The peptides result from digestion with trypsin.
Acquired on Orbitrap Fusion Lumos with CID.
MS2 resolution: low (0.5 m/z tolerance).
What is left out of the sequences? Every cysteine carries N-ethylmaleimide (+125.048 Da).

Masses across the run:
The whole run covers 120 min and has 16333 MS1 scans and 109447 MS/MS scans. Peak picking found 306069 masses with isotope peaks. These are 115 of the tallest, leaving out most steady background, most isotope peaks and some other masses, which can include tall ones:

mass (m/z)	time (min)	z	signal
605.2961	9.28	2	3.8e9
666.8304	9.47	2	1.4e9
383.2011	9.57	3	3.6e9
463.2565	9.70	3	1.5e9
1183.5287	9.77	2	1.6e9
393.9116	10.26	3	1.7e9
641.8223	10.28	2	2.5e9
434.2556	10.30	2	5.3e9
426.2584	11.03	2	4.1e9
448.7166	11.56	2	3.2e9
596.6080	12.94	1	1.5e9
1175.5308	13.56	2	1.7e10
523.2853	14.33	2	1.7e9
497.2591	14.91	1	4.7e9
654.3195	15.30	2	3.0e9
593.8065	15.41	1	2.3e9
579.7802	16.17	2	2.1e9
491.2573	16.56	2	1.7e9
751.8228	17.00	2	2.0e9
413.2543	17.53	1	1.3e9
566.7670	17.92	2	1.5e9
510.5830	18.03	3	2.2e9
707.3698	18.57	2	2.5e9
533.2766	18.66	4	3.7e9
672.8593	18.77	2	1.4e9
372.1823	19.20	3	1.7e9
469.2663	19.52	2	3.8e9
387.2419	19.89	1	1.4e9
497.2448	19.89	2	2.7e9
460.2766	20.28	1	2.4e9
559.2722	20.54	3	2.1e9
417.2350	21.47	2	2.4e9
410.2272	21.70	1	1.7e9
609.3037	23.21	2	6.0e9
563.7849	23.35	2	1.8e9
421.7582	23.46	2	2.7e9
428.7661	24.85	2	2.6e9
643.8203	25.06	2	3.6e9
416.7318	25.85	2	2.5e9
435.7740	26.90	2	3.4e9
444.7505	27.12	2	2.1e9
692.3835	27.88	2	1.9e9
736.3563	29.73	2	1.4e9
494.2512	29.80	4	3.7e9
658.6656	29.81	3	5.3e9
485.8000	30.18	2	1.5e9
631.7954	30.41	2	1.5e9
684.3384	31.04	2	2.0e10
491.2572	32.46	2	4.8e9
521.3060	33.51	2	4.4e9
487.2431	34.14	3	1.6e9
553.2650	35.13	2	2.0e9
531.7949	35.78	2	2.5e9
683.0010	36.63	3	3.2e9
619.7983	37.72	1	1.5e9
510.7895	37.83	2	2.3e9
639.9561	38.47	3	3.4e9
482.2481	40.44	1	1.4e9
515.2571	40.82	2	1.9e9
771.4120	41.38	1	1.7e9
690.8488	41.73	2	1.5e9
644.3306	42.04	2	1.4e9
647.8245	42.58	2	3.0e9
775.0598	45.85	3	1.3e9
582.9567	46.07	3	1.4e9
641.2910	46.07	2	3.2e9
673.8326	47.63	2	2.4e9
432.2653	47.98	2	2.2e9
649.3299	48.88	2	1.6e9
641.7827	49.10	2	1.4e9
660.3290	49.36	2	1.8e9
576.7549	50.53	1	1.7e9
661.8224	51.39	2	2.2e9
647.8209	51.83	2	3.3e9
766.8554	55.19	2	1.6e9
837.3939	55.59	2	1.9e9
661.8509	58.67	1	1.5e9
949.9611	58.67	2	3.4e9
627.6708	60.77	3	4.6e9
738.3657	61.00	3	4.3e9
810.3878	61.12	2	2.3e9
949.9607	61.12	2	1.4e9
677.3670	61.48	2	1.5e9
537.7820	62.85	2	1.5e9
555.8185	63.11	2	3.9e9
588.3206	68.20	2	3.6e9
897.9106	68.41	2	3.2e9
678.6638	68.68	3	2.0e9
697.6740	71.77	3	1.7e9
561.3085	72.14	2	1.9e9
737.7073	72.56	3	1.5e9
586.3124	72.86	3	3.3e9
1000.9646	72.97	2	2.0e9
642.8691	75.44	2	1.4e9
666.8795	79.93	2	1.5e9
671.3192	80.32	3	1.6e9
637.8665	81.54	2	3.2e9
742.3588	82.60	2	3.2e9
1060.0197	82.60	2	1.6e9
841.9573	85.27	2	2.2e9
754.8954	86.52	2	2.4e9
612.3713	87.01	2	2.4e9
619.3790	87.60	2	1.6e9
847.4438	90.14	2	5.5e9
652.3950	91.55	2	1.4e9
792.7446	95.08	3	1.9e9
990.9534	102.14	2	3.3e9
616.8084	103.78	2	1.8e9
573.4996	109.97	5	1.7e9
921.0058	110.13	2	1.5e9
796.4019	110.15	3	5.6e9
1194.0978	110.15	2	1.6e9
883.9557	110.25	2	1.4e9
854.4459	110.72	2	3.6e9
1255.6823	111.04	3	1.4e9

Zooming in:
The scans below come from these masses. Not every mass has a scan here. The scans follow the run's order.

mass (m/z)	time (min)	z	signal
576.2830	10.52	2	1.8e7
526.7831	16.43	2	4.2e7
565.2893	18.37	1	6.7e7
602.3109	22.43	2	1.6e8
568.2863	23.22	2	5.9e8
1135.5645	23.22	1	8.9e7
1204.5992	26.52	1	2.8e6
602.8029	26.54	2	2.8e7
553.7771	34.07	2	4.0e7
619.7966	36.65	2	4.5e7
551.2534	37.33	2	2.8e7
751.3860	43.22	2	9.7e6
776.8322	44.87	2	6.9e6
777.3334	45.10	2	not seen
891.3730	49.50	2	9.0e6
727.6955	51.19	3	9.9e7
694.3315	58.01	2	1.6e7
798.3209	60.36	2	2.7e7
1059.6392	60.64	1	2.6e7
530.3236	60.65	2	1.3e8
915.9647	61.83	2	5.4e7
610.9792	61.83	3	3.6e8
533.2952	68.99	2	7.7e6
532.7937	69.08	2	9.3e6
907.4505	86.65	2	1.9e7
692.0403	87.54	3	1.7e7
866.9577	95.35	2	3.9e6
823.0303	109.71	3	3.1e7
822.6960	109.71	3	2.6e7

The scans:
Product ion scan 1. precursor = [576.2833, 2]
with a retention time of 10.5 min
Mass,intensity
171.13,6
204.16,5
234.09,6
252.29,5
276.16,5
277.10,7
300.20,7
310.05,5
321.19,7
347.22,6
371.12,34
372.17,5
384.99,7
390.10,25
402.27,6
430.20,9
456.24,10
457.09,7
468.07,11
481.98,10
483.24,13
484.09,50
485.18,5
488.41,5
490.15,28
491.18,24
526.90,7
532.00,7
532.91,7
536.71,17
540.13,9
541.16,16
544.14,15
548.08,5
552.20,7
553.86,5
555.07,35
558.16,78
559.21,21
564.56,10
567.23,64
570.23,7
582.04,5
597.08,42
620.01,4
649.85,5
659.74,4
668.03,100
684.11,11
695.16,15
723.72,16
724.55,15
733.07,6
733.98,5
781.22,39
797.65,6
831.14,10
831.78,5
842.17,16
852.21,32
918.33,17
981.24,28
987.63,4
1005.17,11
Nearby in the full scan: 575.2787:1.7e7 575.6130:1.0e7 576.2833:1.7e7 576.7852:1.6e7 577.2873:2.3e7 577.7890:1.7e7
Plausible peptides:
#1 AVEAIAEM[+15.9949]SSK, confident, 99%
Fragment ions:
668.03: y6+
567.23: parent-H2O++
484.09: b5+
597.08: y5+
781.22: y7+
555.07: b6+
371.12: b4+
852.21: y8+
981.24: y9+
918.33: b9+
1005.17: b10+
468.07: y4+
684.11: b7+
831.14: b8+
234.09: y2+
485.18: b5+ isotope
372.17: b4+ isotope

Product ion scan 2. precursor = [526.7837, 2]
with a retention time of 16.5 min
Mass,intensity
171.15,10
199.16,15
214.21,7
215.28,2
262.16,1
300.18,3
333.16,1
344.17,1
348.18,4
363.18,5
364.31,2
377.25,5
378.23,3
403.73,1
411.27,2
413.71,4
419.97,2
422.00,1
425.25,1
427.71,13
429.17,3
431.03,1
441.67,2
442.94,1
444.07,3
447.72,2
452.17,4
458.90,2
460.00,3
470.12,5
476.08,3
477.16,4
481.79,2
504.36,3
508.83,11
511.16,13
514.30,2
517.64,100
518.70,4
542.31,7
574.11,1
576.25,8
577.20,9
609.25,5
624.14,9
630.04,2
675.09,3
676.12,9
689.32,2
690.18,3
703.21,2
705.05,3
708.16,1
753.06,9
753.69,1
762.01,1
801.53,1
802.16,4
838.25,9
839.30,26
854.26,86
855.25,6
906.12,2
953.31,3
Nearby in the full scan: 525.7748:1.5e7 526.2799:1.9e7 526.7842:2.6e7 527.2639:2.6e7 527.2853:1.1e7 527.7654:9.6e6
Plausible peptides:
#1 VVTEIYGGSK, confident, 99%
Fragment ions:
517.64: parent-H2O++
854.26: y8+
199.16: b2+
511.16: y5+
427.71: y8++
171.15: a2+
624.14: y6+
753.06: y7+
542.31: b5+
855.25: y8+ isotope
377.25: y7++
348.18: y4+
477.16: y9++
429.17: b4+
300.18: b3+
953.31: y9+

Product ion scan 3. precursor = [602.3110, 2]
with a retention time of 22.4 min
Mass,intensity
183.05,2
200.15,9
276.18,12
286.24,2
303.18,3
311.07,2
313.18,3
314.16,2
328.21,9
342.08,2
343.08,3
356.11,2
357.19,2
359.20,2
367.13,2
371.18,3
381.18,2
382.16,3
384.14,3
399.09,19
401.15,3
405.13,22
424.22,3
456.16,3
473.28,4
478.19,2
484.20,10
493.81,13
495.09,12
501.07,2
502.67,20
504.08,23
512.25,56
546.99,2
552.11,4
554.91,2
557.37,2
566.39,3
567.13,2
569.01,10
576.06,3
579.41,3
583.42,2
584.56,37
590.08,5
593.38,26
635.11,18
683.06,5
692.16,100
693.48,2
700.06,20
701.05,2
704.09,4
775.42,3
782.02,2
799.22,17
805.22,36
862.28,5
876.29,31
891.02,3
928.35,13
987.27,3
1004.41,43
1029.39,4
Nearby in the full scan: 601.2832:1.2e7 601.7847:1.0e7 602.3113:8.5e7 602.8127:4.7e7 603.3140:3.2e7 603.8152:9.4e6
Plausible peptides:
#1 AQQALGMVETR, confident, 99%
Fragment ions:
692.16: y6+
512.25: b5+
1004.41: y9+
805.22: y7+
876.29: y8+
593.38: parent-H2O++
504.08: y4+
405.13: y3+
700.06: b7+
502.67: y9++
399.09: b4+
635.11: y5+
799.22: b8+
928.35: b9+
493.81: y9-H2O++
276.18: y2+
495.09: b5-NH3+
569.01: b6+
484.20: a5+
328.21: b3+
200.15: b2+
683.06: b7-NH3+
1029.39: b10+
552.11: b6-NH3+
987.27: y9-NH3+
382.16: b4-NH3+
371.18: a4+
311.07: b3-NH3+
701.05: b7+ isotope

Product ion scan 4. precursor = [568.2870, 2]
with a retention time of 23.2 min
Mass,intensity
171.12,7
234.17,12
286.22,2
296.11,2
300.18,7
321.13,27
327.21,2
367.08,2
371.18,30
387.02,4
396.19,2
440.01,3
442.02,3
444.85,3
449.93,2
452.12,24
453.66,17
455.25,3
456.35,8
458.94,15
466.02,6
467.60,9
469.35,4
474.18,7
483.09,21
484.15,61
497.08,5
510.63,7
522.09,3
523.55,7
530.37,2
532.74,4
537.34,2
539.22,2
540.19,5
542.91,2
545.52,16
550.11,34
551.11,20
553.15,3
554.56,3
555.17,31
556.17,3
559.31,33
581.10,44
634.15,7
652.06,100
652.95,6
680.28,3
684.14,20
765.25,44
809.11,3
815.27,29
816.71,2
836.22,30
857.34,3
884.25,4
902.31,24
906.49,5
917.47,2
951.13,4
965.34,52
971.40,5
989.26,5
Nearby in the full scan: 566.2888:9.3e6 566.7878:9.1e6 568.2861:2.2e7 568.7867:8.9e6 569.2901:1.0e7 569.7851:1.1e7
Compared with scan 1, the neutral mass is about 15.99 Da lighter. Recurring here: that scan's b4+, b5+, b6+, b7+ and y2+. Moved by the same mass: that scan's b8+ to 815.27, b9+ to 902.31, b10+ to 989.26, y4+ to 452.12, y5+ to 581.10.
Plausible peptides:
#1 AVEAIAEMSSK, confident, 99%
Fragment ions:
652.06: y6+
484.15: b5+
965.34: y9+
581.10: y5+
765.25: y7+
559.31: parent-H2O++
555.17: b6+
371.18: b4+
836.22: y8+
815.27: b8+
321.13: y3+
902.31: b9+
452.12: y4+
483.09: y9++
684.14: b7+
234.17: y2+
300.18: b3+
171.12: b2+
634.15: y6-H2O+
652.95: y6+ isotope
466.02: b5-H2O+
971.40: b10-H2O+
989.26: b10+
884.25: b9-H2O+
556.17: b6+ isotope
537.34: b6-H2O+

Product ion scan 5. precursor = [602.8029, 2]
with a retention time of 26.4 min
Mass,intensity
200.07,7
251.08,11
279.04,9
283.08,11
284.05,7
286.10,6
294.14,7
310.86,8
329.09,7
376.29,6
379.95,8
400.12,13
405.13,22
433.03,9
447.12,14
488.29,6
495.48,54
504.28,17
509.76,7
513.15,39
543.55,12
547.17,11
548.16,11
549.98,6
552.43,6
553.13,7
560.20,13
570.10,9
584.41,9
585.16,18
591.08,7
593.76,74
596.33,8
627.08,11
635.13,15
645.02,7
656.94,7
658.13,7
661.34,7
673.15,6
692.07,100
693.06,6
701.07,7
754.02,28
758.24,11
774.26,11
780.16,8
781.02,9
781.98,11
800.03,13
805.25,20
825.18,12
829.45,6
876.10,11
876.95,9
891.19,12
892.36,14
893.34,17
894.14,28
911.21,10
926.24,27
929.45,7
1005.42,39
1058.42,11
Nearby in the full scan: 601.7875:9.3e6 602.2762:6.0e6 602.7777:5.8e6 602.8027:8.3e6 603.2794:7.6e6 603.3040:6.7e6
Relative to scan 3, the neutral mass is about 0.98 Da heavier. The peaks in common include scan 3's b2+, y3+, y4+, y5+, y6+ and y7+.
Plausible peptides:
#1 AQQ[+0.9840]ALGMVETR, confident, 98%
Fragment ions:
692.07: y6+
593.76: parent-H2O++
513.15: b5+
1005.42: y9+
405.13: y3+
805.25: y7+
504.28: y4+
635.13: y5+
400.12: b4+
911.21: b9-H2O+
570.10: b6+
310.86: b3-H2O+
553.13: b6-NH3+
701.07: b7+
329.09: b3+
200.07: b2+
929.45: b9+
673.15: a7+
693.06: y6+ isotope

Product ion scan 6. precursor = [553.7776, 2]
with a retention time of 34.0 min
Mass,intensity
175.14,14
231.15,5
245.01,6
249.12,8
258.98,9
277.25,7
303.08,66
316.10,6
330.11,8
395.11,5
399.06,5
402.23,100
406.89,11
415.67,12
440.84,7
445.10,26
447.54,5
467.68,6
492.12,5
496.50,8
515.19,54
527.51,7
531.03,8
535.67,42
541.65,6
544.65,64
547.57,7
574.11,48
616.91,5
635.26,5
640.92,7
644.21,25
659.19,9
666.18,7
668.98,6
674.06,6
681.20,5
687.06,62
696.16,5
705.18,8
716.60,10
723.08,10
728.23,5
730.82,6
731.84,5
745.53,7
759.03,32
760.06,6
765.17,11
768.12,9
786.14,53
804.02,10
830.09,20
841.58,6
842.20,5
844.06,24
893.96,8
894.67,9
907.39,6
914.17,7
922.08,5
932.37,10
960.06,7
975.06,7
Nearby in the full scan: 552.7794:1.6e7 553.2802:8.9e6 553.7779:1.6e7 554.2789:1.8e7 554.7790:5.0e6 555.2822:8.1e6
Plausible peptides:
#1 EFADEIVQR, confident, 98%
Fragment ions:
402.23: y3+
303.08: y2+
544.65: parent-H2O++
687.06: b6-H2O+
515.19: y4+
786.14: b7-H2O+
574.11: b5-H2O+
759.03: y6+
445.10: b4-H2O+
644.21: y5+
830.09: y7+
175.14: y1+
415.67: y7++
932.37: b8+
804.02: b7+
258.98: b2-H2O+
705.18: b6+
330.11: b3-H2O+
249.12: a2+
914.17: b8-H2O+
760.06: y6+ isotope

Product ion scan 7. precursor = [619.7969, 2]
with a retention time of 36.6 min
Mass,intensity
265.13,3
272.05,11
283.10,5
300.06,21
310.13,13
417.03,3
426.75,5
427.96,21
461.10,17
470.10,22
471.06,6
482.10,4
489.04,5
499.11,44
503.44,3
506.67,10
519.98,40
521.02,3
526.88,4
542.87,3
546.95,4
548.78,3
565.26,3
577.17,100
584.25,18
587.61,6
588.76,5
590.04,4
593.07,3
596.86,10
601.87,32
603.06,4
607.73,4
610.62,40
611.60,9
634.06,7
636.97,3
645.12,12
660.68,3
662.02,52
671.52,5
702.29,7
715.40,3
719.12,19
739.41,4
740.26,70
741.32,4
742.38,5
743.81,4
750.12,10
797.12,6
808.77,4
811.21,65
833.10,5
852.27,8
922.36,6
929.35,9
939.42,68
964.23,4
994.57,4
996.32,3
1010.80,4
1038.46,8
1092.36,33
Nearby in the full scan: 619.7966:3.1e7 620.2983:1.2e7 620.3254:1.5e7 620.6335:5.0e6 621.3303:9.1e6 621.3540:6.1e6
Plausible peptides:
#1 ACQAYGPLYK, confident, 99%
Fragment ions:
577.17: y5+
740.26: y6+
939.42: y8+
811.21: y7+
662.02: b5+
499.11: b4+
519.98: y4+
610.62: parent-H2O++
1092.36: b9+
470.10: y8++
427.96: b3+
300.06: b2+
719.12: b6+
584.25: y9++
310.13: y2+
645.12: b5-NH3+
272.05: a2+
929.35: b8+
922.36: y8-NH3+
482.10: b4-NH3+
741.32: y6+ isotope
521.02: y4+ isotope

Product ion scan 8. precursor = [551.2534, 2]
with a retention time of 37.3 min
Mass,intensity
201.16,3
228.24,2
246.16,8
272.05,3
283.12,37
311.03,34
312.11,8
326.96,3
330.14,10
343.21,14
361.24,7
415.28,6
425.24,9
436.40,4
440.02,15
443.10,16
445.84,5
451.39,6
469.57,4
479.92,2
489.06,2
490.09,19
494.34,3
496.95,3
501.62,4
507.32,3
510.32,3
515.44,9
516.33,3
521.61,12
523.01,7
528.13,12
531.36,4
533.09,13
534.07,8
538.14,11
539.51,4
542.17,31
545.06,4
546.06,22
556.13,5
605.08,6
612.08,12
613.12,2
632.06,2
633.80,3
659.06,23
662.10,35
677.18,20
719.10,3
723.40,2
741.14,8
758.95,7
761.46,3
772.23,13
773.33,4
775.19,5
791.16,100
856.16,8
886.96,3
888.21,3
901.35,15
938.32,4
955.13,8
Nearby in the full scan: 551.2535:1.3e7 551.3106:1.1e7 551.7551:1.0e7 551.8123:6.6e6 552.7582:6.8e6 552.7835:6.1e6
Plausible peptides:
#1 YFEGDFPAR, confident, 99%
Fragment ions:
791.16: y7+
283.12: a2+
662.10: y6+
311.03: b2+
542.17: parent-H2O++
490.09: y4+
440.02: b3+
343.21: y3+
612.08: b5+
246.16: y2+
741.14: b6-H2O+
856.16: b7+
605.08: y5+
938.32: y8+
496.95: b4+
613.12: b5+ isotope

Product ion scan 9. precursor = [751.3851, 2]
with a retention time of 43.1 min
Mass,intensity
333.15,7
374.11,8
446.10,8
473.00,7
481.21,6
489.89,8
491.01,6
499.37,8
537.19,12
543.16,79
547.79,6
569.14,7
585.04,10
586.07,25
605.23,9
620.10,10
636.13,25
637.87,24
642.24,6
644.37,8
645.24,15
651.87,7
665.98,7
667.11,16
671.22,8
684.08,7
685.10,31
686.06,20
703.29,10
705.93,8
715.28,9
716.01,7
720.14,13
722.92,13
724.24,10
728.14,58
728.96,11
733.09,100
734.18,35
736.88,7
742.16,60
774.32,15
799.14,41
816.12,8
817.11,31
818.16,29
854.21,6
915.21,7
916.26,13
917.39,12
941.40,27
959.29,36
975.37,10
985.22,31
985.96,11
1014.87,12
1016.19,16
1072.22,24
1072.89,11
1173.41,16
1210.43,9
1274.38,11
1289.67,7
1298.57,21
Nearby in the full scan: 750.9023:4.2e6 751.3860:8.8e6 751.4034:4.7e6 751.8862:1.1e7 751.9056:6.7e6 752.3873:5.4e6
Plausible peptides:
#1 INTTSWAGQPLEGK, confident, 99%
Fragment ions:
543.16: y5+
742.16: parent-H2O++
728.14: y7+
799.14: y8+
959.29: b9+
985.22: y9+
685.10: b6-H2O+
941.40: b9-H2O+
1072.22: y10+
637.87: y12++
1298.57: b12+
1173.41: y11+
774.32: b7+
728.96: y7+ isotope
1274.38: y12+
703.29: b6+
671.22: y6+
446.10: y4+
333.15: y3+

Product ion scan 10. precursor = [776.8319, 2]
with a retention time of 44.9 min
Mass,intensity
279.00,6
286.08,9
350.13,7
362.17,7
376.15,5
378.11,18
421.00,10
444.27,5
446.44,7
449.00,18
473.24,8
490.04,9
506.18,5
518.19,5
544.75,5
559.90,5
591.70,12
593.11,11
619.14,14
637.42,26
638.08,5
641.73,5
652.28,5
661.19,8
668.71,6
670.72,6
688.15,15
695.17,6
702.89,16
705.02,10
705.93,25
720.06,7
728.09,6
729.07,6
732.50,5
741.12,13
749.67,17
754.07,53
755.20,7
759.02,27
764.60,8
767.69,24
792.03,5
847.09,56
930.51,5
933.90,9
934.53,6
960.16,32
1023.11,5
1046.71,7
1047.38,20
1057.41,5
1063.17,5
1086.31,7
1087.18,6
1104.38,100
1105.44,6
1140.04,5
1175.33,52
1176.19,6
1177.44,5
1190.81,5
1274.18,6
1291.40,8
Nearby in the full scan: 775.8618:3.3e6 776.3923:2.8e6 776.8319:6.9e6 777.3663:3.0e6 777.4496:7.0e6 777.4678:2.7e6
Plausible peptides:
#1 YDVAGSLCENNDK, confident, 99%
Fragment ions:
1104.38: y9+
847.09: y6+
1175.33: y10+
960.16: y7+
705.93: b7+
767.69: parent-H2O++
1047.38: y8+
449.00: b4+
378.11: b3+
688.15: b7-H2O+
619.14: y5+
593.11: b6+
421.00: a4+
490.04: y4+
1291.40: b11+
350.13: a3+
1086.31: y9-H2O+
279.00: b2+
695.17: y12++
1105.44: y9+ isotope
1176.19: y10+ isotope
1063.17: b9+
506.18: b5+
376.15: y3+
1177.44: b10+

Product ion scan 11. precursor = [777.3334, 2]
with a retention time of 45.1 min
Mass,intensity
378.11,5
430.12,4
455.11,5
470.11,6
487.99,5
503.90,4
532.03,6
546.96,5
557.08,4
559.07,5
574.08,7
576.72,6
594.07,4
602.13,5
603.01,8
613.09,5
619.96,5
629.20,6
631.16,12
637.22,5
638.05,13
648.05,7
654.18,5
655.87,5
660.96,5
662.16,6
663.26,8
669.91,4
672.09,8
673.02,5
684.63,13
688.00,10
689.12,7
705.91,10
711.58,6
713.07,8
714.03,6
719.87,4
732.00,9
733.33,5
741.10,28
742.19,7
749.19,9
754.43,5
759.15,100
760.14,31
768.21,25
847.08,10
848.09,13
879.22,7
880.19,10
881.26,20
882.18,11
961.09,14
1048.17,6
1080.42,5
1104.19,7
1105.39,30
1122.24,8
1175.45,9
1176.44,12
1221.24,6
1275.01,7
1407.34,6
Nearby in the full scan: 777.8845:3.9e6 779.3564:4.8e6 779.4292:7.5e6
Plausible peptides:
#1 YDVAGSLCENN[+0.9840]DK, doubtful, 20%
#2 YDVAGSLCEN[+0.9840]NDK, doubtful, 15%
#3 something unlisted, leaning, 65%
Fragment ions, assuming the first:
1105.39: y9+
768.21: parent-H2O++
961.09: y7+
638.05: y11++
848.09: y6+
1176.44: y10+
688.00: b7-H2O+
603.01: y5-NH3+
1407.34: b12+
1048.17: y8+
619.96: y5+
378.11: b3+
487.99: b5-H2O+
602.13: y5-H2O+

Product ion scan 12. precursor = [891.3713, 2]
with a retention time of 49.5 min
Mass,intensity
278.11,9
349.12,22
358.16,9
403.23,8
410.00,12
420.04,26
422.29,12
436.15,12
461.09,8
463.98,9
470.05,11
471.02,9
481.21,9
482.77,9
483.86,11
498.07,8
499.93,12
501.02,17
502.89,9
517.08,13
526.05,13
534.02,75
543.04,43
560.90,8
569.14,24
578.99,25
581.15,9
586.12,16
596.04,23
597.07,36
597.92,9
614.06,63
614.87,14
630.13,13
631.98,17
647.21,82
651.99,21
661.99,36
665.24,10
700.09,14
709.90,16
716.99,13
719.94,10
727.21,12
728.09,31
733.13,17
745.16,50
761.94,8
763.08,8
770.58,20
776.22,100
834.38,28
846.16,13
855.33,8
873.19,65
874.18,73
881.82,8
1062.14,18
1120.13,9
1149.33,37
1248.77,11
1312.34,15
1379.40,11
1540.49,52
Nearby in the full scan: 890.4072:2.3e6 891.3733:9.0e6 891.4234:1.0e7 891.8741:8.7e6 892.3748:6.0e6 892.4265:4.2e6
Plausible peptides:
#1 LQCYSCTAQMNNR, confident, 99%
Fragment ions:
534.02: y4+
1540.49: y11+
1149.33: y9+
661.99: y5+
834.38: y7+
770.58: y11++
1062.14: y8+
733.13: y6+
1312.34: y10+
517.08: y4-NH3+
470.05: b3+
1379.40: b10+
719.94: b5+
1120.13: b8+
403.23: y3+

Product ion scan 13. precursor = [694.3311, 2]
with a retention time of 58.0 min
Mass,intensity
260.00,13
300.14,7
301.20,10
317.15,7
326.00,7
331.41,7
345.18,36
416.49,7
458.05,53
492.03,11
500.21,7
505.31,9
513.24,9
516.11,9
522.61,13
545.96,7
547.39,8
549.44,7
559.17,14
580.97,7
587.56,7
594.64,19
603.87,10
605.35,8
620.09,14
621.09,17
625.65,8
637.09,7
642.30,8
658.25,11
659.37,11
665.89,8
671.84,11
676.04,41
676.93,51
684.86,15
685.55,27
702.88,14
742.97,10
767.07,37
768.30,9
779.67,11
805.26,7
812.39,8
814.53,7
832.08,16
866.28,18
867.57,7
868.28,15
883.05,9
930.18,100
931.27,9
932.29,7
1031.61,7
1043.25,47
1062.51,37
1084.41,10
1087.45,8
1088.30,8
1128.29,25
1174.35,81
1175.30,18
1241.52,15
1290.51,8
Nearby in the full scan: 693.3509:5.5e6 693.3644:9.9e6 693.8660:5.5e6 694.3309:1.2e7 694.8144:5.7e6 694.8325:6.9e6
Plausible peptides:
#1 NVMIYFDQETK, confident, 99%
Fragment ions:
930.18: y7+
1174.35: y9+
458.05: b4+
1043.25: y8+
767.07: y6+
345.18: b3+
1175.30: y9+ isotope
866.28: b7-NH3+
621.09: b5+
1241.52: b10+
620.09: y5+
883.05: b7+
931.27: y7+ isotope
505.31: y4+
513.24: y8-H2O++
637.09: y10++
587.56: y9++
317.15: a3+

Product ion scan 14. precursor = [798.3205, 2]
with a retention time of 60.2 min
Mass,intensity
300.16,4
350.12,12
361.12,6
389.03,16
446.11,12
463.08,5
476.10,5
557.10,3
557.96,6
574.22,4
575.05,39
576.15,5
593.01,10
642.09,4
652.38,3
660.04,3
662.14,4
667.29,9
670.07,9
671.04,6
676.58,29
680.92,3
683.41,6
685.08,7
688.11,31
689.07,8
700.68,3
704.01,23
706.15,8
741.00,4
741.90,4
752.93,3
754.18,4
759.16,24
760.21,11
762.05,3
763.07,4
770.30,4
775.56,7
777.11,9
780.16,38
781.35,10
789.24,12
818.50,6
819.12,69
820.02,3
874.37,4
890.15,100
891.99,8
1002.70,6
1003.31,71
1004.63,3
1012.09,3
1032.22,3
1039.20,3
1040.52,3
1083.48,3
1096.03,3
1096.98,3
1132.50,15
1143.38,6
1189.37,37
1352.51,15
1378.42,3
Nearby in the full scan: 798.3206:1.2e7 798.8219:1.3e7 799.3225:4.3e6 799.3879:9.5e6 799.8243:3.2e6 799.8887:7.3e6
Plausible peptides:
#1 ENYGELADCCTK, confident, 99%
Fragment ions:
890.15: y6+
1003.31: y7+
819.12: y5+
575.05: b5-H2O+
1189.37: y9+
688.11: b6-H2O+
676.58: y10++
759.16: b7-H2O+
704.01: y4+
389.03: b3-H2O+
1132.50: y8+
1352.51: y10+
789.24: parent-H2O++
446.11: b4-H2O+
593.01: b5+
777.11: b7+
706.15: b6+
476.10: y3+
820.02: y5+ isotope

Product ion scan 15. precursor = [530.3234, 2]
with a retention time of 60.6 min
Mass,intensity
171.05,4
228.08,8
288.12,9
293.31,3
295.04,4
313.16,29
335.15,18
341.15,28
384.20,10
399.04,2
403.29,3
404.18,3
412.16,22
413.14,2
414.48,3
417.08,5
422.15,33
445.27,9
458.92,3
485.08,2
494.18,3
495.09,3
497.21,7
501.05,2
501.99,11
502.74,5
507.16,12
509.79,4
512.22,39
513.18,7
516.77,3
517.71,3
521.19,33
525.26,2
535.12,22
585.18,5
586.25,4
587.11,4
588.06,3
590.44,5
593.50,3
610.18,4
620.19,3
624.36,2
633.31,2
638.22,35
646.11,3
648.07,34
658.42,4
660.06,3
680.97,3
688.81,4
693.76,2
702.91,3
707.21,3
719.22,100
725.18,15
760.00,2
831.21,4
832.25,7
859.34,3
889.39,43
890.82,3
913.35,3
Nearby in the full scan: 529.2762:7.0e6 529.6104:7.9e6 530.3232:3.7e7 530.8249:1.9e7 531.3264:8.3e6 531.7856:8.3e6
Plausible peptides:
#1 GLGIAIISTSK, confident, 99%
Fragment ions:
719.22: y7+
889.39: y9+
638.22: b7+
648.07: y6+
422.15: y4+
521.19: parent-H2O++
313.16: a4+
341.15: b4+
412.16: b5+
535.12: y5+
335.15: y3+
725.18: b8+
507.16: b6-H2O+
501.99: y10++
384.20: a5+
445.27: y9++
228.08: b3+
832.25: y8+
171.05: b2+
620.19: b7-H2O+
707.21: b8-H2O+
913.35: b10+
413.14: b5+ isotope
525.26: b6+

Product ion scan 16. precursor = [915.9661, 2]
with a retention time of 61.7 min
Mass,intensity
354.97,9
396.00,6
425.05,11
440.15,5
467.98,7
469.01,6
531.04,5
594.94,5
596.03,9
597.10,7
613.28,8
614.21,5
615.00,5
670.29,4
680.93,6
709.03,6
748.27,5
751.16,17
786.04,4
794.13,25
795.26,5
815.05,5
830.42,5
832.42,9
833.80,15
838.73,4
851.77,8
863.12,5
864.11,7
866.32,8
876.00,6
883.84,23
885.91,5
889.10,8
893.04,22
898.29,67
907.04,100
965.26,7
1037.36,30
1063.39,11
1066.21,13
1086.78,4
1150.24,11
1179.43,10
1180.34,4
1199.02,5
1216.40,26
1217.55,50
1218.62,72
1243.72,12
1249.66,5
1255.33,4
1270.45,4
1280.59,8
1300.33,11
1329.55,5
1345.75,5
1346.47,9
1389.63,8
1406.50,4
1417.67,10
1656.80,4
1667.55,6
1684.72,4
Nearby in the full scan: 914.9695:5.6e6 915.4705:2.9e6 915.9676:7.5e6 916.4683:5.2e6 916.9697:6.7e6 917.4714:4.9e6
Plausible peptides:
#1 QLGDHTLTVDNLVYDK, confident, 99%
Fragment ions:
907.04: parent-H2O++
751.16: y6+
1066.21: y9+
425.05: y3+
1063.39: b10-NH3+
1417.67: y12+
1179.43: y10+
1389.63: b13-NH3+
866.32: y7+ or b8+
1280.59: y11+
851.77: y15++
396.00: b4-H2O+
1667.55: b15-NH3+
748.27: b7-NH3+
1406.50: b13+
1180.34: y10+ isotope

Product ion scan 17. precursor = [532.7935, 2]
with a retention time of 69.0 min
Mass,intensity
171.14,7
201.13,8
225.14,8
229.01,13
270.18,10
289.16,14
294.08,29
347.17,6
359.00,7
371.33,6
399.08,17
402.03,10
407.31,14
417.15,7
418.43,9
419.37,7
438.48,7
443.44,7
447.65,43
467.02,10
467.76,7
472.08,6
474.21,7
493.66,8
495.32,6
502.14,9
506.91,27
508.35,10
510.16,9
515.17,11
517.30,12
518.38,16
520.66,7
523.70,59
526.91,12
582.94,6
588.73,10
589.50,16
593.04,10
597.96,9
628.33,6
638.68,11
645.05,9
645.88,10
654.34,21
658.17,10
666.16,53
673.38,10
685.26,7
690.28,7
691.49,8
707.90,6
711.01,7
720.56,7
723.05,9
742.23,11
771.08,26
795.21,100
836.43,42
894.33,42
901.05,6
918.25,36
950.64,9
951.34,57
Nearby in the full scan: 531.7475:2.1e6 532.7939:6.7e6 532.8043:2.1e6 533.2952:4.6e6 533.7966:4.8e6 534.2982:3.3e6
Plausible peptides:
#1 IGVEMQIFK, fairly confident, 95%
Fragment ions:
795.21: y6+
523.70: parent-H2O++
951.34: y8+
666.16: y5+
447.65: y7++
894.33: y7+
918.25: b8+
294.08: y2+
771.08: b7+
399.08: b4+
407.31: y3+
270.18: b3+
658.17: b6+
171.14: b2+

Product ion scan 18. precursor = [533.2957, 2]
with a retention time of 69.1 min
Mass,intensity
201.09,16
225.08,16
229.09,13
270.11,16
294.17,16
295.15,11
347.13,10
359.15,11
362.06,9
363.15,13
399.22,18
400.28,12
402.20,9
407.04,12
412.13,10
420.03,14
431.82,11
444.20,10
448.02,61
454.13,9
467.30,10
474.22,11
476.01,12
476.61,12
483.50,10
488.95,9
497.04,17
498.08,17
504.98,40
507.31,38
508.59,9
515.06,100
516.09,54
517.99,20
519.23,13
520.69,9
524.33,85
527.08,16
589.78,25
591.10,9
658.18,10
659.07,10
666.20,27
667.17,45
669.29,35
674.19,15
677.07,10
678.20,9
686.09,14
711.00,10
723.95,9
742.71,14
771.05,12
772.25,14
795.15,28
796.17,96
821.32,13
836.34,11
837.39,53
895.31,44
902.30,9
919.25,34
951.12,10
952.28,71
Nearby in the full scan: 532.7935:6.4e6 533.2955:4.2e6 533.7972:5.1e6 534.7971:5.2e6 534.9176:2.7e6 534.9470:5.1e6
Plausible peptides:
#1 IGVEMQIFK picked at isotope +1, fairly confident, 90%
#2 IGVEMQ[+0.9840]IFK, doubtful, 5%
Fragment ions, assuming the first:
448.02: y7++
795.15: y6+
666.20: y5+
399.22: b4+
270.11: b3+
294.17: y2+
407.04: y3+
658.18: b6+

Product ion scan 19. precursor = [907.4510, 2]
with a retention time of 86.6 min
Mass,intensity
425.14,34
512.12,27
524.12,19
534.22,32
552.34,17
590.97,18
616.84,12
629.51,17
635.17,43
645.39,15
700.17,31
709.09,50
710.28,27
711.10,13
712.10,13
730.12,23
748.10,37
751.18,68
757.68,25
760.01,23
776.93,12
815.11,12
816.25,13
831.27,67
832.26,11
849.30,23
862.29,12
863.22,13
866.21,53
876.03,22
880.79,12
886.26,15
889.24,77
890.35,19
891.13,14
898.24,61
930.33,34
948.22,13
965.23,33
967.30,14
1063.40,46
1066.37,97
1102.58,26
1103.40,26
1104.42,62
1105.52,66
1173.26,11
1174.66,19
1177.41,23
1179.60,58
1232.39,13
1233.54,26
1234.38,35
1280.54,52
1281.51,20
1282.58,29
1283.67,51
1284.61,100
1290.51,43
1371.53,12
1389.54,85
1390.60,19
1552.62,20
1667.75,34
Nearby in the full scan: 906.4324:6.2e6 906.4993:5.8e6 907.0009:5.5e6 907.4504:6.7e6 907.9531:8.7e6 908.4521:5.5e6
Relative to scan 16, the neutral mass is about 17.03 Da lighter. Shared peaks include scan 16's y3+, y6+, y9+, y10+ and y11+. Moved by the same mass: scan 16's b13+ to 1389.54.
Plausible peptides:
#1 [-17.0265]-QLGDHTLTVDNLVYDK, confident, 99%
Fragment ions:
1066.37: y9+
1389.54: b13+
751.18: y6+
831.27: b8-H2O+
898.24: parent-H2O++
1179.60: y10+
866.21: y7+
1280.54: y11+
1063.40: b10+
635.17: b6+
1290.51: b12+
748.10: b7+
1667.75: b15+
930.33: b9-H2O+
425.14: y3+
965.23: y8+
534.22: b5+
730.12: b7-H2O+
849.30: b8+
1177.41: b11+
1281.51: y11+ isotope
1552.62: b14+
524.12: y4+
1390.60: b13+ isotope
948.22: b9+
1371.53: b13-H2O+
776.93: b14++

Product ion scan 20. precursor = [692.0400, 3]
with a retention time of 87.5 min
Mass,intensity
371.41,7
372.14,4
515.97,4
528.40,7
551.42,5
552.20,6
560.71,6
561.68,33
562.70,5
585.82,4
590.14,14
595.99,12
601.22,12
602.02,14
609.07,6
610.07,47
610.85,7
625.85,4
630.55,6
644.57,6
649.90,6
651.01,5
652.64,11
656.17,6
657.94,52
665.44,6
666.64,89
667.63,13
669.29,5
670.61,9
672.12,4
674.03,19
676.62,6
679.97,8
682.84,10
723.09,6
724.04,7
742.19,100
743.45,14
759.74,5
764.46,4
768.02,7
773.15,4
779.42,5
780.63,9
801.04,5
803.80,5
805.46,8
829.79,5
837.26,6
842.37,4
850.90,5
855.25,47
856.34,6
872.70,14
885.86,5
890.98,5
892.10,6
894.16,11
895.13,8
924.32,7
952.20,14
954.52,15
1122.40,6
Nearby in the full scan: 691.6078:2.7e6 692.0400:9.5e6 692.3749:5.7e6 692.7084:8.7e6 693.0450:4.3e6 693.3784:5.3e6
Plausible peptides:
#1 GRVYNFSAGPAVLPEEVLR, confident, 99%
Fragment ions:
742.19: y6+
666.64: b13++
657.94: b13-H2O++
610.07: b12++
855.25: y7+
561.68: y10++
954.52: y8+
590.14: b5+ or y11++
952.20: b9+
872.70: y16-NH3++ or y16-H2O++
601.22: b12-H2O++
894.16: b17++
856.34: y7+ isotope
560.71: b11++
1122.40: y10+
837.26: y7-H2O+
669.29: y13++
625.85: y12++

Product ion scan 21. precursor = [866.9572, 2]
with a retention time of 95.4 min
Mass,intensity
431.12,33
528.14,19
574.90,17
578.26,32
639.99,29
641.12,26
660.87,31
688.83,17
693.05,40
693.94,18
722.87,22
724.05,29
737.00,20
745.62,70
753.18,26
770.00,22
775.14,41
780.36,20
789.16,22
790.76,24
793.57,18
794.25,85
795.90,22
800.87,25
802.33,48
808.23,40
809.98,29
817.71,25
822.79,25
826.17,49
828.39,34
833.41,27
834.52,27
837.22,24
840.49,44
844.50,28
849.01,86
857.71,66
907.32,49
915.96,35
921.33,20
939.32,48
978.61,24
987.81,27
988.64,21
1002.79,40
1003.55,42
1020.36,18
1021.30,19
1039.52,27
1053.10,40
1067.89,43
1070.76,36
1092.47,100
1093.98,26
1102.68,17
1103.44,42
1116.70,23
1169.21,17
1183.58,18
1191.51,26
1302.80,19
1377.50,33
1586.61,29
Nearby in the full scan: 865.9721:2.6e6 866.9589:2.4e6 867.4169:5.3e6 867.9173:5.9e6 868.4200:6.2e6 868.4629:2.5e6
Plausible peptides:
#1 EIIGEVNAITDFGQVK, confident, 99%
Fragment ions:
1092.47: y10+
794.25: y7+
745.62: y14++
857.71: parent-H2O++
907.32: y8+
826.17: b8+
939.32: b9+
802.33: y15++
808.23: b8-H2O+
1377.50: y13+
431.12: y4+
578.26: y5+
660.87: y12++
1586.61: b15+
1191.51: y11+
921.33: b9-H2O+

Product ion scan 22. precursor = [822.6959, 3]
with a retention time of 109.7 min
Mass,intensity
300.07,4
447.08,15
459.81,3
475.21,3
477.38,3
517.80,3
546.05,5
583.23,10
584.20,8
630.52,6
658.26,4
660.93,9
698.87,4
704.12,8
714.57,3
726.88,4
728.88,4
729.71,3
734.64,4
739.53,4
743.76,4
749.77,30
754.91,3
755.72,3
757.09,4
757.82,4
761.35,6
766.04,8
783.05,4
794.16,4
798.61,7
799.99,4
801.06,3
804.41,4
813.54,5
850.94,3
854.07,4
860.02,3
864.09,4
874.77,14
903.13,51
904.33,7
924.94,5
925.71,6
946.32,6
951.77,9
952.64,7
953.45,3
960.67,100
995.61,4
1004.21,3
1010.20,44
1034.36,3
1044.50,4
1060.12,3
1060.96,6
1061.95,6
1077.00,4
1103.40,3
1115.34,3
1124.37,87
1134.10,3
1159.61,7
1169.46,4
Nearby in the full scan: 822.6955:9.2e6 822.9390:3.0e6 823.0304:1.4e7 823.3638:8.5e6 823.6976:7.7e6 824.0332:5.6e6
Plausible peptides:
#1 FACVDGPEFDGHLVDFDQAMK, confident, 99%
Fragment ions:
960.67: y17++
1124.37: y19++
903.13: y16++
1010.20: y18++
447.08: b3+
874.77: y15++
951.77: y17-H2O++
995.61: b17++

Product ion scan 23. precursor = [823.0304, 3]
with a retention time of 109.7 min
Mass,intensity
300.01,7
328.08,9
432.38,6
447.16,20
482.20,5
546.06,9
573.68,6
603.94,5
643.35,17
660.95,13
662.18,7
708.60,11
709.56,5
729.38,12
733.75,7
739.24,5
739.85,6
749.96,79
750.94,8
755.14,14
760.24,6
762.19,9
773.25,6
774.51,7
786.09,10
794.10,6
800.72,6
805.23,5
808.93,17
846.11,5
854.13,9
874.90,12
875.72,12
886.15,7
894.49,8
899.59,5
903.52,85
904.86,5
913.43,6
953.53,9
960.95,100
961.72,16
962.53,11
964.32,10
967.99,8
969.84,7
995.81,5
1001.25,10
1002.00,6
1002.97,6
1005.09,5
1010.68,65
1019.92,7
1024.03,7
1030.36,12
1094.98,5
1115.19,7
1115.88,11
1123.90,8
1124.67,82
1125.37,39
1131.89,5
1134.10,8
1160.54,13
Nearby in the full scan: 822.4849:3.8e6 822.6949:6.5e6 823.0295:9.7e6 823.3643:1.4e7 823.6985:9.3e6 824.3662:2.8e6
Plausible peptides:
#1 FACVDGPEFDGHLVDFDQAMK picked at isotope +1, confident, 99%
Fragment ions:
960.95: y17++
903.52: y16++
1124.67: y19++
749.96: y19+++
1010.68: y18++
447.16: b3+
643.35: b5-H2O+
874.90: y15++
953.53: y8+
854.13: y7+
762.19: y13++
894.49: y16-H2O++
1094.98: b19++
603.94: b10++
739.24: y6+

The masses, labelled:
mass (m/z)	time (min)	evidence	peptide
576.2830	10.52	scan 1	AVEAIAEM[+15.9949]SSK
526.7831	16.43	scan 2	VVTEIYGGSK
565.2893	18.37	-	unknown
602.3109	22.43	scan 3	AQQALGMVETR
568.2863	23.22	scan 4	AVEAIAEMSSK
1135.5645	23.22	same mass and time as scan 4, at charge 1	AVEAIAEMSSK
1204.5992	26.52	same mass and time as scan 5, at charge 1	AQQ[+0.9840]ALGMVETR
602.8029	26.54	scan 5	AQQ[+0.9840]ALGMVETR
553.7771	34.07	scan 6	EFADEIVQR
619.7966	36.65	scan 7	ACQAYGPLYK
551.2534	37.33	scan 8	YFEGDFPAR
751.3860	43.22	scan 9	INTTSWAGQPLEGK
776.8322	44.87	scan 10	YDVAGSLCENNDK
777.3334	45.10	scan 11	YDVAGSLCENN[+0.9840]DK (only a guess)
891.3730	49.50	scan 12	LQCYSCTAQMNNR
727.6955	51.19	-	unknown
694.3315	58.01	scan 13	NVMIYFDQETK
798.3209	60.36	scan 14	ENYGELADCCTK
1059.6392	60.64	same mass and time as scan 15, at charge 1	GLGIAIISTSK
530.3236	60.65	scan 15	GLGIAIISTSK
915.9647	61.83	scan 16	QLGDHTLTVDNLVYDK
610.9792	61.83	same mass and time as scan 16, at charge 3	QLGDHTLTVDNLVYDK
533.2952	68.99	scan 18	IGVEMQIFK picked at isotope +1
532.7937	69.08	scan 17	IGVEMQIFK
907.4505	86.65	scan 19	[-17.0265]-QLGDHTLTVDNLVYDK
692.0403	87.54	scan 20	GRVYNFSAGPAVLPEEVLR
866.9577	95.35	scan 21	EIIGEVNAITDFGQVK
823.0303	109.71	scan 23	FACVDGPEFDGHLVDFDQAMK picked at isotope +1
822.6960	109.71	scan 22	FACVDGPEFDGHLVDFDQAMK